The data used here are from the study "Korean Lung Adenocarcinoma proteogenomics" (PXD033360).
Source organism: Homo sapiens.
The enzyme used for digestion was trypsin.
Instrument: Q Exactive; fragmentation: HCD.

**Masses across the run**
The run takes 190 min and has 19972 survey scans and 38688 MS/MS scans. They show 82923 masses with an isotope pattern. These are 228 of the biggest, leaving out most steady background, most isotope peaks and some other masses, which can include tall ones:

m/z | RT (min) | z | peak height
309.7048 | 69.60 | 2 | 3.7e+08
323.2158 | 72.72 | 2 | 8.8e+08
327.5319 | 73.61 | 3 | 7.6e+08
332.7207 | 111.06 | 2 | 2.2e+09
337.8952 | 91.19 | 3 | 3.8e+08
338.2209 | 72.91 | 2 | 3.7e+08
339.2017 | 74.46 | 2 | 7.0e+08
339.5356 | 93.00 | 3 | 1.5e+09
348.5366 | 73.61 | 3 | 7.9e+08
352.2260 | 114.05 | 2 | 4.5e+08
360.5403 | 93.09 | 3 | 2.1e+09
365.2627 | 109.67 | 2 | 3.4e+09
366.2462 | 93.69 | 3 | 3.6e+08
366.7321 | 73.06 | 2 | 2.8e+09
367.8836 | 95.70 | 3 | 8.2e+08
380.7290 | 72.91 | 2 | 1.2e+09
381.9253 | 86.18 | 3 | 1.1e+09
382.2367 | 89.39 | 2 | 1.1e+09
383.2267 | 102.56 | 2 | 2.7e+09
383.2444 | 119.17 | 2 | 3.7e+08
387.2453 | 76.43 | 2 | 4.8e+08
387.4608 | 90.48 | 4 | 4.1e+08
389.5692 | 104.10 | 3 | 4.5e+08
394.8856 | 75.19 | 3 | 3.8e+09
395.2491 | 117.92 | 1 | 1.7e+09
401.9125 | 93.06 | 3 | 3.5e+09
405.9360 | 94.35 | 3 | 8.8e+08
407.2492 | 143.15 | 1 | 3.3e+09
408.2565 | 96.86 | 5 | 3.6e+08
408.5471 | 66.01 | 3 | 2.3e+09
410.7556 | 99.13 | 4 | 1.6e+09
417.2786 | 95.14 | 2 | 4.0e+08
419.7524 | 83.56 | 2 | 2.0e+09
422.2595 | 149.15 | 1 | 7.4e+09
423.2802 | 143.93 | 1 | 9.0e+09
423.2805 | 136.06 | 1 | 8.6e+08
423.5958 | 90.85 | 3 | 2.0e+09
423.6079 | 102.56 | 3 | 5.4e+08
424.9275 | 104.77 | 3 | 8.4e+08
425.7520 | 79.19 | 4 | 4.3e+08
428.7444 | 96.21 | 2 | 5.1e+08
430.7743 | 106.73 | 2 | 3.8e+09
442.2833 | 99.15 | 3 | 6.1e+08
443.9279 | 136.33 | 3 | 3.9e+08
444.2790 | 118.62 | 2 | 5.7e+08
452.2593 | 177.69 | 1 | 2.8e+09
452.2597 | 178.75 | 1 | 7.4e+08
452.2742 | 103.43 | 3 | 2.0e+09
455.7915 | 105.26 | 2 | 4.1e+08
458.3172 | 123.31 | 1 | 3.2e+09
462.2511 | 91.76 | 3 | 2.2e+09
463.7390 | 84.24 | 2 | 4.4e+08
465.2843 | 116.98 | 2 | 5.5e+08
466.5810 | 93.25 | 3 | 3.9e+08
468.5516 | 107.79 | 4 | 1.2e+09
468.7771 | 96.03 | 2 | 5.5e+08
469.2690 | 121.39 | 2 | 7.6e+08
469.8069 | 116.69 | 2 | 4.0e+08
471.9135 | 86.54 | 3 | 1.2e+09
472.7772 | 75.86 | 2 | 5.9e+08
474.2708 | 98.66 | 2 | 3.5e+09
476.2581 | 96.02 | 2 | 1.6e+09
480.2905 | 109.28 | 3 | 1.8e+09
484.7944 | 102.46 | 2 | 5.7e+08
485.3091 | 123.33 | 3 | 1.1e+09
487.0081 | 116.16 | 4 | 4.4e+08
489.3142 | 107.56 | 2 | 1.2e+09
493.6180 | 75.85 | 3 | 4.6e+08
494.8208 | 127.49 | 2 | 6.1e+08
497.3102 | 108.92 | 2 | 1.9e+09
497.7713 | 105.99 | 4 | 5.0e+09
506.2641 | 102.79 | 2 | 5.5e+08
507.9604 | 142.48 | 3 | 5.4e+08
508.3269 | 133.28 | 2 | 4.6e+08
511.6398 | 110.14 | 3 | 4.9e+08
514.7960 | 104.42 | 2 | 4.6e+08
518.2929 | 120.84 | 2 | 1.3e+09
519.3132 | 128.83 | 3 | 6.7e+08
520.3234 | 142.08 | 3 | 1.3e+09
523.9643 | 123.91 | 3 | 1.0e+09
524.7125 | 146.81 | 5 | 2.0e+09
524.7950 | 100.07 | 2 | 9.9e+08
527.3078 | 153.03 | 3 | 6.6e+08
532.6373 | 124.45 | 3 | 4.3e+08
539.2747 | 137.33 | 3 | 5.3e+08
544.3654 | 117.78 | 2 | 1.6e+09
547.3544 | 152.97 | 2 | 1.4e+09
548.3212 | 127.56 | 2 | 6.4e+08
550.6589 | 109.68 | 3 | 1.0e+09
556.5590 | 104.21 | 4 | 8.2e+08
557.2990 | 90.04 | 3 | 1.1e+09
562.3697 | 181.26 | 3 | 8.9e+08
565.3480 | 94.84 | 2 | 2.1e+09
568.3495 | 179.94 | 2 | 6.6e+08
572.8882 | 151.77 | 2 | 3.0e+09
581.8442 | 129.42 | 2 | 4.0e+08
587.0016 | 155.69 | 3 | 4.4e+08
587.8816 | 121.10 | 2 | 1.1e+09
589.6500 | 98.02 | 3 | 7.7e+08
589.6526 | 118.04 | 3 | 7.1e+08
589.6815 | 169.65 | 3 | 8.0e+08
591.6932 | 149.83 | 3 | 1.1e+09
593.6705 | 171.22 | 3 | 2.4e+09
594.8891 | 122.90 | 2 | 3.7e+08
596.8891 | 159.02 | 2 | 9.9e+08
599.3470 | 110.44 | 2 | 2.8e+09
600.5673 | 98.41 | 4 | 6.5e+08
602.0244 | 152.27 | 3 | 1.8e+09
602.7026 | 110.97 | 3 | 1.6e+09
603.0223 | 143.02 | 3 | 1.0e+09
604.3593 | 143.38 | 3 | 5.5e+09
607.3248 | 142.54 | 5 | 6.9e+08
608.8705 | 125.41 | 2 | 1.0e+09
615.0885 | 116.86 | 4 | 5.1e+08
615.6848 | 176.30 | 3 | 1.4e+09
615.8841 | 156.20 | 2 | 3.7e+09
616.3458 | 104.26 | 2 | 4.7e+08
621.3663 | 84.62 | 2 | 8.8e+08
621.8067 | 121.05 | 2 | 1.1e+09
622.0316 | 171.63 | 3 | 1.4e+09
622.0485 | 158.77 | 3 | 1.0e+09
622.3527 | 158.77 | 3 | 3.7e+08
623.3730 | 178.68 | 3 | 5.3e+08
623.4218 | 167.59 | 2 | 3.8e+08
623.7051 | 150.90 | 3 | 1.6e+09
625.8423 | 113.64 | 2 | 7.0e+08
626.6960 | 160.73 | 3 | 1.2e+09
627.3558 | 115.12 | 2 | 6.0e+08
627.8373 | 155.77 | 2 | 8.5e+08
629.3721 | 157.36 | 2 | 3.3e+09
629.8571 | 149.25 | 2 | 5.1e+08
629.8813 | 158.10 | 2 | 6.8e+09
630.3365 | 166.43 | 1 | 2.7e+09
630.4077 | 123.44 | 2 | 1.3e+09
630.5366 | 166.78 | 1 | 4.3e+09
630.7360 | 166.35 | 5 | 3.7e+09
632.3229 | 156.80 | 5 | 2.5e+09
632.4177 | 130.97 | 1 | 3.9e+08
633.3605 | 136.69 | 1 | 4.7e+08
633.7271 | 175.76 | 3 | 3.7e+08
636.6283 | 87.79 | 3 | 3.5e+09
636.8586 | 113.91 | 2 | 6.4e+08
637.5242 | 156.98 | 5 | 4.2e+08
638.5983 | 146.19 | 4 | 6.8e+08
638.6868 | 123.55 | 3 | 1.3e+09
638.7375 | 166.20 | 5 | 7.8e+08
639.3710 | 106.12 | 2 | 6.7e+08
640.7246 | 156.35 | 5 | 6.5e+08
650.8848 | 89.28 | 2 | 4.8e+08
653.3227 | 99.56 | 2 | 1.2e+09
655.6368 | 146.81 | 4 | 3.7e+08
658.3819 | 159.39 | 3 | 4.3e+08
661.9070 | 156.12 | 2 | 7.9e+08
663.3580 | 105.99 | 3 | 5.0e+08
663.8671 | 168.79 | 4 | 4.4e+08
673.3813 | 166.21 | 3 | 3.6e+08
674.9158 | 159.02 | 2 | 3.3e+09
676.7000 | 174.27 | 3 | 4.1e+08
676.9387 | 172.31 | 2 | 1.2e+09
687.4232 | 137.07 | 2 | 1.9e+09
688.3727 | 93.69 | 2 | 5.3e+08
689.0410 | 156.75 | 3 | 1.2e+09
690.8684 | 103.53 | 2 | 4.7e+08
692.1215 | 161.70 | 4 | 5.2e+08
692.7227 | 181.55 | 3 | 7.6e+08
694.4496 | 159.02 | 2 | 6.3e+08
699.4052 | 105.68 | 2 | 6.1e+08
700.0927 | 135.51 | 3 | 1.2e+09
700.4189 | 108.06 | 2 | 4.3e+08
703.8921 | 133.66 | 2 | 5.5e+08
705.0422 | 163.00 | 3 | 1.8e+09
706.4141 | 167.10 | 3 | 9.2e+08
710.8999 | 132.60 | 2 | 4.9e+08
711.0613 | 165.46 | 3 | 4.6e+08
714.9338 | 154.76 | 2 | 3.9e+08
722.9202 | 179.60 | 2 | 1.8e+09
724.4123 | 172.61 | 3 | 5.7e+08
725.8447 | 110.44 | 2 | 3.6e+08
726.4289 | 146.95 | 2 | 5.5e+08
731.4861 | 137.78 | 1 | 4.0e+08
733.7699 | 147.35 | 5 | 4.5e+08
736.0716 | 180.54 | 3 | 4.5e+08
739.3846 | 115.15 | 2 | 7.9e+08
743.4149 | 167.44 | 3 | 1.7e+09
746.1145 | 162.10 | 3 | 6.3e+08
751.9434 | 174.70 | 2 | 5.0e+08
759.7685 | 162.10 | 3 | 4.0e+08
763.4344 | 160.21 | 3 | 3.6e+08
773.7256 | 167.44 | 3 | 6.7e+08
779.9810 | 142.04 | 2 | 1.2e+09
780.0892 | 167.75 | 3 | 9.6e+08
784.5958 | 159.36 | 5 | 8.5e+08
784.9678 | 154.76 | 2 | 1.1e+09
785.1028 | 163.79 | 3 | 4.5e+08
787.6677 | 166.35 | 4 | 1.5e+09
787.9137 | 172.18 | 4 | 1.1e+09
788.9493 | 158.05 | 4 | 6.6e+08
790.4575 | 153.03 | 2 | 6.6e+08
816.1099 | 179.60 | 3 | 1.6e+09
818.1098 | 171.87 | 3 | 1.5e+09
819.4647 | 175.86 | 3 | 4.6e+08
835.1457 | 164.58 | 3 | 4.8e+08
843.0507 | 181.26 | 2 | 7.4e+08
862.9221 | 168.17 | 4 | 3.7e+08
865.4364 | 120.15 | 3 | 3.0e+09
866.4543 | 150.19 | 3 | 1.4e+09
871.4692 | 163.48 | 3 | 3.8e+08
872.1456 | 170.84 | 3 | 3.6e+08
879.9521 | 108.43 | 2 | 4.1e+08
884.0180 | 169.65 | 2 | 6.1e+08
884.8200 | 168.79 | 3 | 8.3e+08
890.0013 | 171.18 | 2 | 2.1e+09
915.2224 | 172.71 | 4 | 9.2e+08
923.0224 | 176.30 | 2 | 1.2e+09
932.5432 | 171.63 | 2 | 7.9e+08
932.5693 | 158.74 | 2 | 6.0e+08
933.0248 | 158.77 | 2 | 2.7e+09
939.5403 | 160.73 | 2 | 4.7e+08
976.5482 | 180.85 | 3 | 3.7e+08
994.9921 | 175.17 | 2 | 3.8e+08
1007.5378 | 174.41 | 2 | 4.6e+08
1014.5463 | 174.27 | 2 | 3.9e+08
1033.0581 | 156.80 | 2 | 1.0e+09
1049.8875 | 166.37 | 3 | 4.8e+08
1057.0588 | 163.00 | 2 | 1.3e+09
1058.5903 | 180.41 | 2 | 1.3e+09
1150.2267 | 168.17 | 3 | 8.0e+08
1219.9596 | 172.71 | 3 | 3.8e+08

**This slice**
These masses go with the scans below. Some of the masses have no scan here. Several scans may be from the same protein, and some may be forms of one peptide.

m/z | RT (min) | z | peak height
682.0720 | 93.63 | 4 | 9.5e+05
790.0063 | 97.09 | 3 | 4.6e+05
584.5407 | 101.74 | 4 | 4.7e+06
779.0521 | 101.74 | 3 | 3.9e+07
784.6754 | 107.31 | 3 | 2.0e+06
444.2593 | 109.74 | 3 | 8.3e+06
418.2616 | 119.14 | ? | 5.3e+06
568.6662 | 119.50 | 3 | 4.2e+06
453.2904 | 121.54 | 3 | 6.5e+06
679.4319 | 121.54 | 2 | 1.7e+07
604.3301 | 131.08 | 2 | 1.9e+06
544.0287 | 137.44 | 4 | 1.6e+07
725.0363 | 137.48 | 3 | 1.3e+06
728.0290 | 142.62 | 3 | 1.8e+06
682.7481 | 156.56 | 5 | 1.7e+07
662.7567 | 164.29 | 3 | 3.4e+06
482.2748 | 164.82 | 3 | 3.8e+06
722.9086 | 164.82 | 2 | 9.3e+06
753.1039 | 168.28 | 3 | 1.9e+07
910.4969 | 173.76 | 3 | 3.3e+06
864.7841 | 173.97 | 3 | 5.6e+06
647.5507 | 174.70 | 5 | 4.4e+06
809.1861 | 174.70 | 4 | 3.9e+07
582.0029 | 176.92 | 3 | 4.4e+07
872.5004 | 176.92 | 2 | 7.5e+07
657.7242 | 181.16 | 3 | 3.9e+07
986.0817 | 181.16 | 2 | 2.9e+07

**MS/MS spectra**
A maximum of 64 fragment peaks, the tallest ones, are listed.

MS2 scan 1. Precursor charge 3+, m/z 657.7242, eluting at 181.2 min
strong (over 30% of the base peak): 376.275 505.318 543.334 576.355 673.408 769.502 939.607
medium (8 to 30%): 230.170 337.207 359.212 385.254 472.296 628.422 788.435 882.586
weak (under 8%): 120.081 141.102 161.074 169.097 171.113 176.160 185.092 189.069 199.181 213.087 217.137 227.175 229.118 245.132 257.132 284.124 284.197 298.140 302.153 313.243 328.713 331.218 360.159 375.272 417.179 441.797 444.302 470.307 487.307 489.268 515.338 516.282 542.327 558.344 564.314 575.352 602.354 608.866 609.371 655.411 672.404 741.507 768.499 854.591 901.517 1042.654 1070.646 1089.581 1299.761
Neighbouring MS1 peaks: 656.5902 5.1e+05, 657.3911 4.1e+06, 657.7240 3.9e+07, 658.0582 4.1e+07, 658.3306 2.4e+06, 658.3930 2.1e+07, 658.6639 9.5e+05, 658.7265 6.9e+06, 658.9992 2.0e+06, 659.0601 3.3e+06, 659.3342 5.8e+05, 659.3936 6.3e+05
Assignment: [+229.1629]-ELAILLGMLDPAEK[+229.1629]
Probability: 99%
What each peak is: 673.408 y4, 769.502 b5, 543.334 b3, 939.607 b7, 576.355 y3, 505.318 y2, 376.275 y1, 230.170 whole tag, 337.207 y4++, 472.296 b2, 788.435 y5, 882.586 b6, 359.212 b1, 141.102 internal PA-CO, 169.097 internal PA, 189.069 internal GM, 487.307 y2-H2O, 161.074 internal GM-CO, 515.338 a3, 901.517 y6, 444.302 a2, 284.197 internal LLG, 217.137 internal ML-CO, 741.507 a5, 302.153 internal LGM, 331.218 a1, 185.092 internal DP-CO, 227.175 internal IL, 360.159 internal MLD, 199.181 internal IL-CO, 1070.646 b8, 213.087 internal DP, 298.140 internal PAE, 229.118 internal LD, 417.179 internal GMLD, 284.124 internal DPA, 1042.654 a8, 1089.581 y8, 245.132 internal ML, 171.113 internal LG, 558.344 y3-H2O, 854.591 a6

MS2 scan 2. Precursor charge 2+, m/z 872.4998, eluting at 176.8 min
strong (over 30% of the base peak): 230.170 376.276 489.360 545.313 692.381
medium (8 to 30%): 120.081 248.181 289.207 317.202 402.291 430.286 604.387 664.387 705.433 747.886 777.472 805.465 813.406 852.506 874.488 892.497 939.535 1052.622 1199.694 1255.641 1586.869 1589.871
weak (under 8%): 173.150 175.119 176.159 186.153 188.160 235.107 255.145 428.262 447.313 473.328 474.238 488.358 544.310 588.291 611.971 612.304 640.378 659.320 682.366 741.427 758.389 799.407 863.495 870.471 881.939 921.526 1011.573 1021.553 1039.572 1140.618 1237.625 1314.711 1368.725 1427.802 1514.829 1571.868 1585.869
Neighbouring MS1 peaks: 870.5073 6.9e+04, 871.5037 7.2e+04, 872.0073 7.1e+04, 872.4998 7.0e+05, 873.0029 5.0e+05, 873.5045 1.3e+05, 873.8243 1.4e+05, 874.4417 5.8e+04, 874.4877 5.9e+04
Assignment: [+229.1629]-SLDFLSFTDLK[+229.1629]
Probability: 99%
What each peak is: 545.313 b3, 489.360 y2, 230.170 whole tag, 376.276 y1, 692.381 b4, 317.202 b1, 1255.641 b9, 805.465 b5, 939.535 y6, 892.497 b6, 1199.694 y8, 430.286 b2, 705.433 y4, 604.387 y3, 852.506 y5, 289.207 a1, 402.291 a2, 664.387 a4, 874.488 b6-H2O, 120.081 imm F, 777.472 a5, 1052.622 y7, 1314.711 y9, 863.495 precursor-H2O++, 1368.725 b10, 1039.572 b7, 1140.618 b8, 1021.553 b7-H2O, 1427.802 y10, 1237.625 b9-H2O, 1011.573 a7, 921.526 y6-H2O, 235.107 internal SF

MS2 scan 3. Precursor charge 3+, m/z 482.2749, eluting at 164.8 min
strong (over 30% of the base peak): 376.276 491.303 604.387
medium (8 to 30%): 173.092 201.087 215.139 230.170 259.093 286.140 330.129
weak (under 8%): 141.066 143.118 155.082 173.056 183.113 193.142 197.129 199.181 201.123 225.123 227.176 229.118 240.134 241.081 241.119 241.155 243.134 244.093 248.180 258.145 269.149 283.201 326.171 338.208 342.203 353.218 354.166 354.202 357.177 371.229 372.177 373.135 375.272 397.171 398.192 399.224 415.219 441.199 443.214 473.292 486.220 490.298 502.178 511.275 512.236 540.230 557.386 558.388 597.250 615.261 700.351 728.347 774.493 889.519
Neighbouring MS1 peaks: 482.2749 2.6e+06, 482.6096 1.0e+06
Assignment: AEELLDGILDK[+229.1629]
Probability: 99%
What each peak is: 491.303 y2, 376.276 y1, 604.387 y3, 201.087 b2, 230.170 whole tag, 173.092 a2, 330.129 b3, 286.140 internal LDG, 215.139 internal EL-CO, 259.093 internal EE, 243.134 internal EL, 229.118 internal LD, 443.214 b4, 372.177 internal EEL, 199.181 internal LL-CO, 354.166 internal EEL-H2O, 201.123 internal LD-CO, 227.176 internal LL, 241.081 internal EE-H2O, 473.292 y2-H2O, 415.219 a4, 173.056 internal DG, 774.493 y5, 728.347 b7, 225.123 internal EL-H2O, 889.519 y6, 399.224 internal LLDG, 700.351 a7, 342.203 internal LLD

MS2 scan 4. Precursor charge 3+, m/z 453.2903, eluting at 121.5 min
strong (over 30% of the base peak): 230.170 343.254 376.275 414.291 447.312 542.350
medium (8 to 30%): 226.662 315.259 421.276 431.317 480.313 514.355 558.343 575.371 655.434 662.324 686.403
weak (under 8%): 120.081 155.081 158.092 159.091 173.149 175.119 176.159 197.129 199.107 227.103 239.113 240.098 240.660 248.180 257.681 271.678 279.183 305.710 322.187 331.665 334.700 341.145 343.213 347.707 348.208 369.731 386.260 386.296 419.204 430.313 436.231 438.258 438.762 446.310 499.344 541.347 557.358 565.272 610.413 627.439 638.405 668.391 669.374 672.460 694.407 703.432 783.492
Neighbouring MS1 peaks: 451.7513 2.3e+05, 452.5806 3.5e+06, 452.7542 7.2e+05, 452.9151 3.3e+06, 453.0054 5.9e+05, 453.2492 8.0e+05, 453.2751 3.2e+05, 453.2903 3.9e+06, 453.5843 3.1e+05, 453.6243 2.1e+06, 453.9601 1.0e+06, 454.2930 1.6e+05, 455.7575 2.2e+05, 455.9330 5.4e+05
Assignment: [+229.1629]-LAQIQQAK[+229.1629]
Probability: 99%
What each peak is: 542.350 b3, 414.291 b2, 343.254 b1, 447.312 y2, 230.170 whole tag, 376.275 y1, 575.371 y3, 315.259 a1, 514.355 a3, 558.343 y3-NH3, 655.434 b4, 686.403 y4-NH3, 627.439 a4, 386.296 a2, 783.492 b5, 703.432 y4, 557.358 y3-H2O, 638.405 b4-NH3

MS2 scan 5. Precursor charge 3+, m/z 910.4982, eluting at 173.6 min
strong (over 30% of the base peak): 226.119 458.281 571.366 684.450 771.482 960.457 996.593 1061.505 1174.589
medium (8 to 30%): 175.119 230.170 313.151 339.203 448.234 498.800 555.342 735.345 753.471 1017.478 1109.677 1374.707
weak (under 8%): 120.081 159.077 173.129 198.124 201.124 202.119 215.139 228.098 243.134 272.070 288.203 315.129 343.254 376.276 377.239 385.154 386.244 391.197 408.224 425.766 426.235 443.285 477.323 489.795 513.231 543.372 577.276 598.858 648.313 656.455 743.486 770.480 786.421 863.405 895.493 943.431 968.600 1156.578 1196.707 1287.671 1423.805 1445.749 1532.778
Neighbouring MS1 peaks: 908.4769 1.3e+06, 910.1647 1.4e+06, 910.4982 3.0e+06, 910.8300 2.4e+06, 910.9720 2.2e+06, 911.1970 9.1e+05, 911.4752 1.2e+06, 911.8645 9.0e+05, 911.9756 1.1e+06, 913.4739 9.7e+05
Assignment: [+229.1629]-LDIISPQLSSASLLTPQSAEC[+57.0215]LR via the M+1 peak
Probability: 99%
What each peak is: 771.482 b5, 960.457 y8, 684.450 b4, 996.593 b7, 226.119 internal PQ, 1061.505 y9, 458.281 b2, 1174.589 y10, 571.366 b3, 753.471 b5-H2O, 1374.707 y12, 313.151 internal SPQ, 1109.677 b8, 175.119 y1, 230.170 whole tag, 448.234 y3, 735.345 y6, 339.203 internal PQL, 1287.671 y11, 426.235 internal ISPQ, 343.254 b1, 943.431 y8-NH3, 648.313 y5, 201.124 internal IS, 198.124 internal PQ-CO, 656.455 a4, 215.139 internal LT, 968.600 a7, 1423.805 b12-H2O, 743.486 a5, 863.405 y7, 1156.578 y10-H2O, 577.276 y4, 1196.707 b9, 543.372 a3, 173.129 internal IS-CO, 288.203 y2, 513.231 internal PQSAE, 1532.778 y14, 1445.749 y13, 159.077 internal SA

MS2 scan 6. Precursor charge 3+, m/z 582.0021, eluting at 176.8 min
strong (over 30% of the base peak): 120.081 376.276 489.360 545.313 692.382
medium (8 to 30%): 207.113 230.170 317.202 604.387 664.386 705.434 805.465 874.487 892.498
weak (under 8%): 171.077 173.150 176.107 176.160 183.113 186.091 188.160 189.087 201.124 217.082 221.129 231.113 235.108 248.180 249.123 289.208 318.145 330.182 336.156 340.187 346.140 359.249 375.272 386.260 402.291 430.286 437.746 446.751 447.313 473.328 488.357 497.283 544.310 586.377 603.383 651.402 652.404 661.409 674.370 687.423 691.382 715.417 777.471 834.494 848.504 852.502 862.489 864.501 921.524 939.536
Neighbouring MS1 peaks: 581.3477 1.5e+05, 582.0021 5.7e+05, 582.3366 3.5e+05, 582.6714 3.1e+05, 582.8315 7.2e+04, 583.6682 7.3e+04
The same neutral mass as scan 2, at another charge and at about the same time. Recurring here: scan 2's b5, b6, y1, y2, y3, y4, y5 and y6.
Assignment: [+229.1629]-SLDFLSFTDLK[+229.1629]
Probability: 99%
What each peak is: 545.313 b3, 692.382 b4, 120.081 imm F, 489.360 y2, 376.276 y1, 604.387 y3, 874.487 b6-H2O, 705.434 y4, 805.465 b5, 230.170 whole tag, 207.113 internal SF-CO, 892.498 b6, 664.386 a4, 317.202 b1, 777.471 a5, 430.286 b2, 235.108 internal SF, 852.502 y5, 939.536 y6, 217.082 internal TD, 201.124 internal LS, 231.113 internal FT-H2O, 864.501 a6, 921.524 y6-H2O, 221.129 internal FT-CO, 402.291 a2, 249.123 internal FT, 318.145 internal SFT-H2O, 183.113 internal LS-H2O, 586.377 y3-H2O, 189.087 internal TD-CO, 834.494 y5-H2O, 687.423 y4-H2O, 336.156 internal SFT, 289.208 a1, 359.249 y1-NH3, 674.370 b4-H2O

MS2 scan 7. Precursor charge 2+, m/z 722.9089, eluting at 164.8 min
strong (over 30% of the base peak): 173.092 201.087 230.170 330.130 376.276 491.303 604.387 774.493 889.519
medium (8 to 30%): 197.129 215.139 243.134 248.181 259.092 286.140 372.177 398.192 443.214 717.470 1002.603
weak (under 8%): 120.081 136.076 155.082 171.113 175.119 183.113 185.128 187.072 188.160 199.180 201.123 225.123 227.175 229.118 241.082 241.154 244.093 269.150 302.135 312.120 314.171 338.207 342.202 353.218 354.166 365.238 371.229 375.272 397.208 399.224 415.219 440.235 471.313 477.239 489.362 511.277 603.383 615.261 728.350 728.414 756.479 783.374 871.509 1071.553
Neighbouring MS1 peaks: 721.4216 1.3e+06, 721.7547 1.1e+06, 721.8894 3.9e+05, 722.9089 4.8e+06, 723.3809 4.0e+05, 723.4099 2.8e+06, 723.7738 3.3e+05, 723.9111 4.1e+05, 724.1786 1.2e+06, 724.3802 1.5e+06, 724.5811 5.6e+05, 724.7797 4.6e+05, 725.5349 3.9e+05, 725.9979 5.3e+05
Same neutral mass as scan 3, at another charge and at about the same time. The peaks in common include that scan's b3, b4, b7, y1, y2, y3, y5 and y6.
Assignment: AEELLDGILDK[+229.1629]
Probability: 99%
What each peak is: 376.276 y1, 201.087 b2, 604.387 y3, 330.130 b3, 230.170 whole tag, 774.493 y5, 491.303 y2, 889.519 y6, 173.092 a2, 1002.603 y7, 243.134 internal EL, 259.092 internal EE, 443.214 b4, 717.470 y4, 215.139 internal EL-CO, 286.140 internal LDG, 372.177 internal EEL, 354.166 internal EEL-H2O, 415.219 a4, 199.180 internal LL-CO, 241.082 internal EE-H2O, 229.118 internal LD, 312.120 b3-H2O, 227.175 internal LL, 201.123 internal LD-CO, 302.135 a3, 871.509 y6-H2O, 756.479 y5-H2O, 342.202 internal LLD, 399.224 internal LLDG, 225.123 internal EL-H2O, 728.350 b7, 171.113 internal GI

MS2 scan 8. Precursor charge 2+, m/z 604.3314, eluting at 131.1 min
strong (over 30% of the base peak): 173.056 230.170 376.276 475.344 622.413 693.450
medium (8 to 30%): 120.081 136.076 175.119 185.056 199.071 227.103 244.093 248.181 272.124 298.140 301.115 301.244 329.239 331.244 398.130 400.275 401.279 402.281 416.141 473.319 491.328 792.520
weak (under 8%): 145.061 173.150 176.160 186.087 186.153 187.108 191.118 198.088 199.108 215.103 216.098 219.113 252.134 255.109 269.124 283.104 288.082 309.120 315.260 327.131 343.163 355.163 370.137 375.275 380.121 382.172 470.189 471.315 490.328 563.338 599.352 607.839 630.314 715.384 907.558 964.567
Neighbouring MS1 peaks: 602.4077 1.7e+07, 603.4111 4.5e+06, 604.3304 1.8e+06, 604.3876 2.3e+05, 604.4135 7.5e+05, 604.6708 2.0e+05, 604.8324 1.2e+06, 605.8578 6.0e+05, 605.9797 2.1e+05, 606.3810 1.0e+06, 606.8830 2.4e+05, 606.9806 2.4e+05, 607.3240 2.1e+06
Assignment: DGAGDVAFVK[+229.1629]
Probability: 99%
What each peak is: 376.276 y1, 230.170 whole tag, 693.450 y4, 622.413 y3, 475.344 y2, 173.056 b2, 244.093 b3, 792.520 y5, 416.141 b5, 301.115 b4, 120.081 imm F, 398.130 b5-H2O, 272.124 internal GDV, 145.061 a2, 219.113 internal AF, 186.087 internal GAG, 187.108 internal DV-CO, 191.118 internal AF-CO, 283.104 b4-H2O, 964.567 y7, 343.163 internal AGDV, 216.098 a3, 215.103 internal DV

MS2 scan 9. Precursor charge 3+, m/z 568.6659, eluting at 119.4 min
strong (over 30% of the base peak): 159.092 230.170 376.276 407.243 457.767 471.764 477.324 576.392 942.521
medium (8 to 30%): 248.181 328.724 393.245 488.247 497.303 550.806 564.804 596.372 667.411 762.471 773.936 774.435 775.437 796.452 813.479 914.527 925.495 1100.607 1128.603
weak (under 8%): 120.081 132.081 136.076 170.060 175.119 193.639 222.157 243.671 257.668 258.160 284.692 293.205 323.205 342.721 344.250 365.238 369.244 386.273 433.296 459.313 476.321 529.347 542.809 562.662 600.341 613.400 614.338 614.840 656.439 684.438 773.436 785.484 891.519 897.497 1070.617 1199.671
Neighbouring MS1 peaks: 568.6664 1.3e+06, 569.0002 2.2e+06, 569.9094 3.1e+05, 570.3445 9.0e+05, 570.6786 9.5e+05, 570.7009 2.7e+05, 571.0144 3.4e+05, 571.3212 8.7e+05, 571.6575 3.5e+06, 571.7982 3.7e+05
Assignment: [+229.1629]-RQVAEEWVTK[+229.1629]
Probability: 99%
What each peak is: 477.324 y2, 471.764 b6++, 159.092 imm W, 576.392 y3, 376.276 y1, 230.170 whole tag, 942.521 b6, 407.243 b5++, 564.804 b7++, 914.527 a6, 762.471 y4, 813.479 b5, 925.495 b6-NH3, 596.372 b3-NH3, 796.452 b5-NH3, 667.411 b4-NH3, 1128.603 b7, 497.303 b2-NH3, 1100.607 a7, 785.484 a5, 257.668 b2++, 342.721 b4++, 386.273 b1, 614.840 b8++ iso1, 562.662 precursor-H2O+++, 684.438 b4, 891.519 y5, 614.338 b8++, 193.639 b1++, 459.313 y2-H2O, 656.439 a4, 613.400 b3

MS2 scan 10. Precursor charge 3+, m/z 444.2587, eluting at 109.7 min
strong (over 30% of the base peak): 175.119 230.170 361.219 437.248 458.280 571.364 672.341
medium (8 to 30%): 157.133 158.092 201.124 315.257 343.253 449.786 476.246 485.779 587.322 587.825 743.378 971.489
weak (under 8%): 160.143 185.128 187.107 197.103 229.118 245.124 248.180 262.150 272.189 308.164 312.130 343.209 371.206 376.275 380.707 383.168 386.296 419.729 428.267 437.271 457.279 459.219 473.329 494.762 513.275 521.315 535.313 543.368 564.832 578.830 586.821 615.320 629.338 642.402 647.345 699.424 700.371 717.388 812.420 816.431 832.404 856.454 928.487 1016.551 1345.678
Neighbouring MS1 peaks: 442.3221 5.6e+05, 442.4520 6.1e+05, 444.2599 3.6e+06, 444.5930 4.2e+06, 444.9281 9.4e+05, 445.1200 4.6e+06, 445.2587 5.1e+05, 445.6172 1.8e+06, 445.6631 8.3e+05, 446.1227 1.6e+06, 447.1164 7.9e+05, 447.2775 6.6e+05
Assignment: [+229.1629]-IDIAGRDVSR
Probability: 99%
What each peak is: 458.280 b2, 437.248 y8++, 175.119 y1, 571.364 b3, 230.170 whole tag, 361.219 y3, 672.341 y6-NH3, 485.779 b7++, 743.378 y7-NH3, 476.246 y4, 343.253 b1, 158.092 y1-NH3, 971.489 y9-NH3, 201.124 internal DI-CO, 315.257 a1, 157.133 internal IA-CO, 262.150 y2, 642.402 b4, 245.124 y2-NH3, 494.762 y9++, 380.707 y7++, 343.209 y3-H2O, 308.164 y5-NH3++, 543.368 a3, 535.313 b8++, 459.219 y4-NH3, 578.830 b9++, 615.320 y5-NH3, 699.424 b5, 229.118 internal DI, 187.107 internal VS, 856.454 y8-NH3, 428.267 b6++, 371.206 internal RDV, 185.128 internal IA

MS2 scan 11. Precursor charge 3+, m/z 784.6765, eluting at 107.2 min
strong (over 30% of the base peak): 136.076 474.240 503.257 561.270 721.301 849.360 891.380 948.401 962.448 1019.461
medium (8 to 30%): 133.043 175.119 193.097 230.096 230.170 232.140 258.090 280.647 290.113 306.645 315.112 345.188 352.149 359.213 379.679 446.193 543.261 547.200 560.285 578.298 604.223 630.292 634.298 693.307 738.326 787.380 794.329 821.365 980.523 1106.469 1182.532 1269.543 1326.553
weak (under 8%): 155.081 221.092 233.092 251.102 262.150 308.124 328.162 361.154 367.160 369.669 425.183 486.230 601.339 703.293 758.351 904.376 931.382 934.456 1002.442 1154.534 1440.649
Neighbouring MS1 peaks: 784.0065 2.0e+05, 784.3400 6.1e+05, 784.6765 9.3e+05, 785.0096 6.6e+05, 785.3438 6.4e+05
Assignment: [+229.1629]-EDSC[+57.0215]QLGYSAGPC[+57.0215]M[+15.9949]GMTSR
Probability: 60%
Other possibilities: [+229.1629]-EDSC[+57.0215]QLGYSAGPC[+57.0215]MGM[+15.9949]TSR [30%]
What each peak is under the best match: 849.360 b5, 1019.461 b7, 136.076 imm Y, 948.401 y9-CH4SO, 474.240 b2, 561.270 b3, 721.301 b4, 962.448 b6, 891.380 y8-CH4SO, 1106.469 y11-CH4SO, 634.298 y6-CH4SO, 821.365 a5, 345.188 y3-H2O, 315.112 internal GPC[+57.0215], 794.329 y7-CH4SO, 133.043 imm C(cam), 1326.553 y13-CH4SO, 258.090 internal PC[+57.0215], 175.119 y1, 693.307 a4, 230.170 whole tag, 193.097 internal GY-CO, 543.261 b3-H2O, 359.213 b1, 230.096 internal PC[+57.0215]-CO, 290.113 internal GYS-H2O, 1182.532 b8, 934.456 a6, 1002.442 b7-NH3, 1154.534 a8, 262.150 y2, 308.124 internal GYS, 251.102 internal YS, 233.092 internal YS-H2O, 703.293 b4-H2O, 221.092 internal GY, 155.081 internal GP

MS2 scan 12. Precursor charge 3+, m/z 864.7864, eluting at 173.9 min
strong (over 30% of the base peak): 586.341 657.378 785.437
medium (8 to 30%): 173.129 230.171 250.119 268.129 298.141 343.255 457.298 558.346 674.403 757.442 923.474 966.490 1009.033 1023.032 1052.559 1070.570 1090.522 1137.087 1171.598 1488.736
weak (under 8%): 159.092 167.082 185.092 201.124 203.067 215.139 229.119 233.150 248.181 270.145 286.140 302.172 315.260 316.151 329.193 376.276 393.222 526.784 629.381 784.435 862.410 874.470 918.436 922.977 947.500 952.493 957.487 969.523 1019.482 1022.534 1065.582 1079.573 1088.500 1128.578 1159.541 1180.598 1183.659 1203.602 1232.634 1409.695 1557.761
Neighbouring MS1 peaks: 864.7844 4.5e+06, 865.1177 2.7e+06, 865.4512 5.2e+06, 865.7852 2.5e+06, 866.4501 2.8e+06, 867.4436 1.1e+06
Assignment: [+229.1629]-LNEAQPSTIATSMRDSLIDSLT
Probability: 99%
What each peak is: 785.437 b5, 586.341 b3, 657.378 b4, 230.171 whole tag, 1137.087 b19++, 1023.032 b17++, 268.129 internal PST-H2O, 343.255 b1, 1171.598 b20-H2O++, 757.442 a5, 457.298 b2, 966.490 b16++, 558.346 a3, 1052.559 b8-H2O, 298.141 internal DSL-H2O, 923.474 b15++ iso1, 173.129 internal SL-CO, 1070.570 b8, 952.493 b7-NH3, 922.977 b15++, 215.139 y2-H2O, 302.172 y3-H2O, 167.082 internal PS-H2O, 315.260 a1, 1128.578 b19-NH3++, 1079.573 b18++, 316.151 internal DSL, 201.124 internal SL, 185.092 internal PS, 233.150 y2, 957.487 b16-H2O++, 629.381 a4, 1183.659 b9, 229.119 internal ID, 286.140 internal PST, 969.523 b7, 1180.598 b20++, 203.067 internal DS, 1409.695 y13

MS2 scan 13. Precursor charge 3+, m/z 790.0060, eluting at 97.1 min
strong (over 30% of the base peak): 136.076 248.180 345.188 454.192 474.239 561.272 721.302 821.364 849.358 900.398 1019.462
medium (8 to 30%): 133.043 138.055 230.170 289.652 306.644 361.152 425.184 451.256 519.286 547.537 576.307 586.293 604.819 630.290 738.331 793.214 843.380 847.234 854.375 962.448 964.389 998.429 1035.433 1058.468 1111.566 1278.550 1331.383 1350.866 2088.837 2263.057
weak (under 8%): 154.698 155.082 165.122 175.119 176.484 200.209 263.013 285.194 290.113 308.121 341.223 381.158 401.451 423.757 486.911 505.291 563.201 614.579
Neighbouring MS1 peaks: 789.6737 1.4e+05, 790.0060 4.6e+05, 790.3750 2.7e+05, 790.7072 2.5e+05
Assignment: [+229.1629]-EDSC[+57.0215]QLGYSAGPC[+57.0215]M[+15.9949]GM[+15.9949]TSR
Probability: 90%
What each peak is: 849.358 b5, 136.076 imm Y, 1019.462 b7, 561.272 b3, 474.239 b2, 721.302 b4, 345.188 y3-H2O, 821.364 a5, 1035.433 y10-CH4SO, 2088.837 b17-H2O, 230.170 whole tag, 962.448 b6, 133.043 imm C(cam), 308.121 internal GYS, 290.113 internal GYS-H2O, 155.082 internal GP, 175.119 y1

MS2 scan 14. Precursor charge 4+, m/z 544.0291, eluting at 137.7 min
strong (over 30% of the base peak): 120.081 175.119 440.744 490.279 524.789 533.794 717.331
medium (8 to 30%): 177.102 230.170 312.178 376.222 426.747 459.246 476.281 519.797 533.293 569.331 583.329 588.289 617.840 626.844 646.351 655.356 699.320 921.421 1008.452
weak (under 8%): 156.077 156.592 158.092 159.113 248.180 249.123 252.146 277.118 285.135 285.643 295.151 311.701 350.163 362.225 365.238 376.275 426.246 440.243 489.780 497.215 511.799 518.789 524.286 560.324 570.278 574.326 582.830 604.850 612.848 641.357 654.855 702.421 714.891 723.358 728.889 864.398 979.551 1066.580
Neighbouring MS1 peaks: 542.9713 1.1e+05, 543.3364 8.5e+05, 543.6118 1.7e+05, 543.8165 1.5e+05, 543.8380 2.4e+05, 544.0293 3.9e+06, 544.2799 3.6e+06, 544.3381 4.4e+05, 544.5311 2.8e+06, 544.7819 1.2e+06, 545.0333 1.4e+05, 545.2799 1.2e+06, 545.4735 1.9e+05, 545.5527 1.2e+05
Assignment: [+229.1629]-ARYEEVSVSGFEEFHR via the M+2 peak
Probability: 90%
What each peak is: 120.081 imm F, 175.119 y1, 717.331 y5, 588.289 y4, 459.246 y3, 312.178 y2, 230.170 whole tag, 699.320 y5-H2O, 921.421 y7, 1008.452 y8, 295.151 y2-NH3, 350.163 y5-H2O++, 864.398 y6, 570.278 y4-H2O, 158.092 y1-NH3, 285.643 y4-H2O++, 156.592 y2++

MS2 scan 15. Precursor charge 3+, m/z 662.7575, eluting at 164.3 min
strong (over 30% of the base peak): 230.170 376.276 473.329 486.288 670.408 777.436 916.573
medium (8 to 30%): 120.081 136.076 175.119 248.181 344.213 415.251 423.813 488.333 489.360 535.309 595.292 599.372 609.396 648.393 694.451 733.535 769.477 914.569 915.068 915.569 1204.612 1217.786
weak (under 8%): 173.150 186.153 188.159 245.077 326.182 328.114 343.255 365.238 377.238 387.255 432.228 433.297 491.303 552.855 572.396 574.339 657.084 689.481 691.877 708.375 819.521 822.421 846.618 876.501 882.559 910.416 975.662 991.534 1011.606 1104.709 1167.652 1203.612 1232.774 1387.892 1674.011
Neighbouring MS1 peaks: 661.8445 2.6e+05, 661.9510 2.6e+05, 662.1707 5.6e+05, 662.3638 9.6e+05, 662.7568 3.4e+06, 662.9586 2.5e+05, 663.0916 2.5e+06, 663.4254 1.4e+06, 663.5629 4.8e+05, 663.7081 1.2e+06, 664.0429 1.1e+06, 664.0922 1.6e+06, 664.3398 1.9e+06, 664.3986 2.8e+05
Assignment: [+229.1629]-NAAIAVLEELK[+229.1629]K[+229.1629]
Probability: 99%
What each peak is: 230.170 whole tag, 376.276 y1, 486.288 b3, 670.408 b5, 599.372 b4, 769.477 b6, 344.213 b1, 415.251 b2, 488.333 y4++, 423.813 y3++, 733.535 y2, 1217.786 y6, 694.451 y8++, 609.396 y6++, 1104.709 y5, 387.255 a2, 657.084 precursor-NH3+++, 1011.606 b8, 975.662 y4, 1387.892 y8, 846.618 y3, 552.855 y5++, 882.559 b7

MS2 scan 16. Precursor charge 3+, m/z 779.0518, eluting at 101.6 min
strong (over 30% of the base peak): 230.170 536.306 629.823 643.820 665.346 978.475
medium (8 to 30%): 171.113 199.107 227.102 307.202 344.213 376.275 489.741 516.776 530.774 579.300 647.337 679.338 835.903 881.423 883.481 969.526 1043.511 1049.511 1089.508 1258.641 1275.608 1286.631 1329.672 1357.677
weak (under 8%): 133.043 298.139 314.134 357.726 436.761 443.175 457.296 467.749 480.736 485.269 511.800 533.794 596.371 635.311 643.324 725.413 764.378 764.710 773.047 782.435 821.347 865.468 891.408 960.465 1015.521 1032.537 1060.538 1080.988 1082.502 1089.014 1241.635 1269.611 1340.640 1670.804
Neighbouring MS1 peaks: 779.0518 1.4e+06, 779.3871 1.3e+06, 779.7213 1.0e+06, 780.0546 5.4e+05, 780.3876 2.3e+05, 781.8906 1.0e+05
Assignment: [+229.1629]-NLREGTC[+57.0215]PEAPTDEC[+57.0215]K[+229.1629]
Probability: 99%
What each peak is: 643.820 b9++, 978.475 y6, 665.346 y3, 230.170 whole tag, 536.306 y2, 679.338 b10++, 1286.631 b9, 881.423 y5, 835.903 b13++, 376.275 y1, 530.774 b7++, 489.741 y6++, 1049.511 y7, 1258.641 a9, 1043.511 b7-NH3, 1329.672 a10, 883.481 b6-NH3, 1357.677 b10, 344.213 b1, 227.102 internal PE, 199.107 internal PT, 1275.608 y9, 579.300 b8++, 307.202 b3++, 647.337 y3-H2O, 171.113 internal PT-CO, 314.134 internal PTD, 298.139 internal PEA, 773.047 precursor-H2O+++, 725.413 b4-NH3, 1060.538 b7, 596.371 b3-NH3, 1269.611 b9-NH3, 457.296 b2, 1670.804 b13, 133.043 imm C(cam), 480.736 y6-H2O++, 782.435 b5-NH3, 1032.537 a7, 960.465 y6-H2O, 443.175 internal PTDE, 1340.640 b10-NH3, 635.311 b9-NH3++

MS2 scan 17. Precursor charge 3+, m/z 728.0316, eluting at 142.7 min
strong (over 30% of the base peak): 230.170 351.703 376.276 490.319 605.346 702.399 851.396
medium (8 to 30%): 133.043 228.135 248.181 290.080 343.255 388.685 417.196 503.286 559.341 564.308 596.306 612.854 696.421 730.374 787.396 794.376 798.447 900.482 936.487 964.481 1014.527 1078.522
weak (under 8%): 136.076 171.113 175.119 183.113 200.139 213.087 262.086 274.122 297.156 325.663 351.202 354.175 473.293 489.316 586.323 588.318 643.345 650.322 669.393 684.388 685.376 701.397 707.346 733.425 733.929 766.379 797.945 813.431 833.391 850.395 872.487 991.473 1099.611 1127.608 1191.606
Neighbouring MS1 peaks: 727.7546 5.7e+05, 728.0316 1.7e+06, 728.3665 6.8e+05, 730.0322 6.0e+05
Assignment: [+229.1629]-LC[+57.0215]M[+15.9949]GSGLNLC[+57.0215]EPN[+0.9840]NK[+229.1629]
Probability: 99%
What each peak is: 490.319 y2, 702.399 y4, 605.346 y3, 230.170 whole tag, 851.396 b6, 351.703 y4++, 376.276 y1, 1014.527 b8-CH4SO, 1078.522 b8, 787.396 b6-CH4SO, 964.481 b7, 503.286 b2, 794.376 b5, 343.255 b1, 228.135 internal LN, 290.080 internal C[+57.0215]E, 900.482 b7-CH4SO, 133.043 imm C(cam), 730.374 b5-CH4SO, 936.487 a7, 707.346 b4, 588.318 y3-NH3, 813.431 y5-H2O, 1191.606 b9, 650.322 b3, 473.293 y2-NH3, 213.087 internal PN[+0.9840], 200.139 internal LN-CO, 262.086 internal C[+57.0215]E-CO, 684.388 y4-H2O, 991.473 y6, 643.345 b4-CH4SO, 274.122 internal LC[+57.0215], 1127.608 b9-CH4SO, 586.323 b3-CH4SO, 171.113 internal GL, 833.391 b6-H2O, 685.376 y4-NH3, 766.379 a5

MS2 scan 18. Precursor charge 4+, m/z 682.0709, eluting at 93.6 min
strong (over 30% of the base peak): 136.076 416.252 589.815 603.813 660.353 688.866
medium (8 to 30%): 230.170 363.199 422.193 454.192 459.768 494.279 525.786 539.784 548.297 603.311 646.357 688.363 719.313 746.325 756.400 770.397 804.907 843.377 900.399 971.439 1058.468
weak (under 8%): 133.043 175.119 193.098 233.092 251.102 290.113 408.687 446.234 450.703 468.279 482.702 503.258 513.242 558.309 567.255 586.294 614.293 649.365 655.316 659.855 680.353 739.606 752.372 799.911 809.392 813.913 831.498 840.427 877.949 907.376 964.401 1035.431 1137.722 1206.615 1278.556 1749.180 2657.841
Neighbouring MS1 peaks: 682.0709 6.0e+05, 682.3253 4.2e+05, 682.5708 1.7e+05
Relative to scan 13, the neutral mass is about 357.26 Da heavier. Shared peaks include that scan's y1. Shifted by that mass: scan 13's b2 to 831.498 (b3 here), b5 to 1206.615 (b6 here).
Assignment: [+229.1629]-K[+229.1629]EDSC[+57.0215]QLGYSAGPC[+57.0215]M[+15.9949]GM[+15.9949]TSR
Probability: 90%
What each peak is: 688.866 b8++, 603.813 b6++, 416.252 b3++, 136.076 imm Y, 660.353 b7++, 539.784 b5++, 804.907 b10-H2O++, 459.768 b4++, 770.397 b9++, 230.170 whole tag, 363.199 y3, 907.376 y8-CH4SO, 503.258 y5-CH4SO, 813.913 b10++, 877.949 b12++, 964.401 y9-CH4SO, 175.119 y1, 567.255 y5, 831.498 b3, 1206.615 b6, 133.043 imm C(cam), 446.234 y4-CH4SO, 840.427 b11-H2O++, 233.092 internal YS-H2O, 680.353 b8-NH3++, 251.102 internal YS, 1035.431 y10-CH4SO

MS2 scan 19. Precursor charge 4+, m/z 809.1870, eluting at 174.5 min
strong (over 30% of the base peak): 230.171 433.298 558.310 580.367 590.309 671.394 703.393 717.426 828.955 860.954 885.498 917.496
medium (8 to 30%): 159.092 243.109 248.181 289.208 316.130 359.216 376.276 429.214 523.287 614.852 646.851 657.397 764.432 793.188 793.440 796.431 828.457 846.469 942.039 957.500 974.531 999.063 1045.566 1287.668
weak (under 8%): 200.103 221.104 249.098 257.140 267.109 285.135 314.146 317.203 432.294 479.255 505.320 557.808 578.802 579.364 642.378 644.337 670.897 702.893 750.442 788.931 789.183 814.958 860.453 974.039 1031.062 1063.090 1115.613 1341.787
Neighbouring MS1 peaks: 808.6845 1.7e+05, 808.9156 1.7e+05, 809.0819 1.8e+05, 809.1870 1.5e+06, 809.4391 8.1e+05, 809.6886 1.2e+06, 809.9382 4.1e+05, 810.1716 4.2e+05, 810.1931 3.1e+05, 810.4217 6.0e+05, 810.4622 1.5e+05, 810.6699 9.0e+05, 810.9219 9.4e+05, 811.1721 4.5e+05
Assignment: [+229.1629]-SM[+15.9949]GGK[+229.1629]EDLIWELLNQAQEHFGK[+229.1629]
Probability: 99%
What each peak is: 433.298 y2, 580.367 y3, 860.954 b11++, 703.393 b9++, 717.426 y4, 590.309 b7++, 230.171 whole tag, 917.496 b12++, 359.216 y4++, 646.851 b8++, 846.469 y5, 796.431 b10++, 974.531 y6, 793.440 precursor-CH4SO++++ iso1, 376.276 y1, 159.092 imm W, 1045.566 y7, 793.188 precursor-CH4SO++++, 316.130 internal WE, 828.457 y5-H2O, 289.208 a1, 957.500 y6-NH3, 429.214 internal IWE, 243.109 internal NQ, 1287.668 y9, 523.287 y7++, 974.039 b13++, 267.109 internal EH, 1031.062 b14++, 285.135 internal HF, 644.337 y9++, 257.140 internal HF-CO, 578.802 y8-NH3++, 479.255 y6-NH3++, 1341.787 b9-CH4SO, 249.098 internal EH-H2O, 314.146 internal NQA, 1115.613 b7-CH4SO, 317.203 b1, 200.103 internal QA

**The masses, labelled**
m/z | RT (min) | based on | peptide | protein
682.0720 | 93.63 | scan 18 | [+229.1629]-K[+229.1629]EDSC[+57.0215]QLGYSAGPC[+57.0215]M[+15.9949]GM[+15.9949]TSR | AMBP
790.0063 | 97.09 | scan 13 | [+229.1629]-EDSC[+57.0215]QLGYSAGPC[+57.0215]M[+15.9949]GM[+15.9949]TSR | AMBP
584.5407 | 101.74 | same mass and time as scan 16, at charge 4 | [+229.1629]-NLREGTC[+57.0215]PEAPTDEC[+57.0215]K[+229.1629] | TF
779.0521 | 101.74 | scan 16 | [+229.1629]-NLREGTC[+57.0215]PEAPTDEC[+57.0215]K[+229.1629] | TF
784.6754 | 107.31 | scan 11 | [+229.1629]-EDSC[+57.0215]QLGYSAGPC[+57.0215]M[+15.9949]GMTSR (site uncertain) | AMBP
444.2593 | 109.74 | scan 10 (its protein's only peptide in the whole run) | [+229.1629]-IDIAGRDVSR | ACTR1A (rests on one peptide)
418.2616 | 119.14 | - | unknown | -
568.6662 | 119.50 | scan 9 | [+229.1629]-RQVAEEWVTK[+229.1629] | NPL
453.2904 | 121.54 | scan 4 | [+229.1629]-LAQIQQAK[+229.1629] | STAU1 (or a close relative)
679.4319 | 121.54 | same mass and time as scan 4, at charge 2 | [+229.1629]-LAQIQQAK[+229.1629] | STAU1 (or a close relative)
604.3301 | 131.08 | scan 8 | DGAGDVAFVK[+229.1629] | TF
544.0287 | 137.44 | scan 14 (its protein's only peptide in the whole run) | [+229.1629]-ARYEEVSVSGFEEFHR via the M+2 peak | TXNDC17 (rests on one peptide)
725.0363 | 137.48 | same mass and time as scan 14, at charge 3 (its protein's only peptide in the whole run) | [+229.1629]-ARYEEVSVSGFEEFHR via the M+2 peak | TXNDC17 (rests on one peptide)
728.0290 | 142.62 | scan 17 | [+229.1629]-LC[+57.0215]M[+15.9949]GSGLNLC[+57.0215]EPN[+0.9840]NK[+229.1629] | TF
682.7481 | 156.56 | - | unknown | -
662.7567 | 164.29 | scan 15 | [+229.1629]-NAAIAVLEELK[+229.1629]K[+229.1629] | STAU1
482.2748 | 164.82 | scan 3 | AEELLDGILDK[+229.1629] | NPL
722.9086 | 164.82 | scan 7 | AEELLDGILDK[+229.1629] | NPL
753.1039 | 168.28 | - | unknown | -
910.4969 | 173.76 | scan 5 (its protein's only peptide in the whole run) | [+229.1629]-LDIISPQLSSASLLTPQSAEC[+57.0215]LR via the M+1 peak | TRIP11 (rests on one peptide)
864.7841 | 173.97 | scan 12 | [+229.1629]-LNEAQPSTIATSMRDSLIDSLT | EIF6
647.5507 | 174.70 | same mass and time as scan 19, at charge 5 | [+229.1629]-SM[+15.9949]GGK[+229.1629]EDLIWELLNQAQEHFGK[+229.1629] | TF
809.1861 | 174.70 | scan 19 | [+229.1629]-SM[+15.9949]GGK[+229.1629]EDLIWELLNQAQEHFGK[+229.1629] | TF
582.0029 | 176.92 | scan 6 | [+229.1629]-SLDFLSFTDLK[+229.1629] | NPL
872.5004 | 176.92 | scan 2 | [+229.1629]-SLDFLSFTDLK[+229.1629] | NPL
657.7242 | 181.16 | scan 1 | [+229.1629]-ELAILLGMLDPAEK[+229.1629] | PRDX6
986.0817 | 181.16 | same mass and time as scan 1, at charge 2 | [+229.1629]-ELAILLGMLDPAEK[+229.1629] | PRDX6

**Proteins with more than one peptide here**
- Scans 2, 3, 6, 7 and 9: 3 peptides of N-acetylneuraminate lyase (NPL, Q9BXD5). These scans cover residues 64-73, 155-165 and 302-312 of its 320 residues.
- Scans 4 and 15: 2 peptides of Double-stranded RNA-binding protein Staufen homolog 1 (STAU1, O95793). These scans cover residues 240-251 and 291-298 of its 577 residues. 1 of the peptides could also come from a close relative.
- Scans 8, 16, 17 and 19: 4 peptides of Serotransferrin (TF, P02787). These scans cover residues 216-225, 274-295, 344-359 and 516-530 of its 698 residues.
- Scans 11, 13 and 18: 2 peptides of Protein AMBP (AMBP, P02760). These scans cover residues 227-246 of its 352 residues.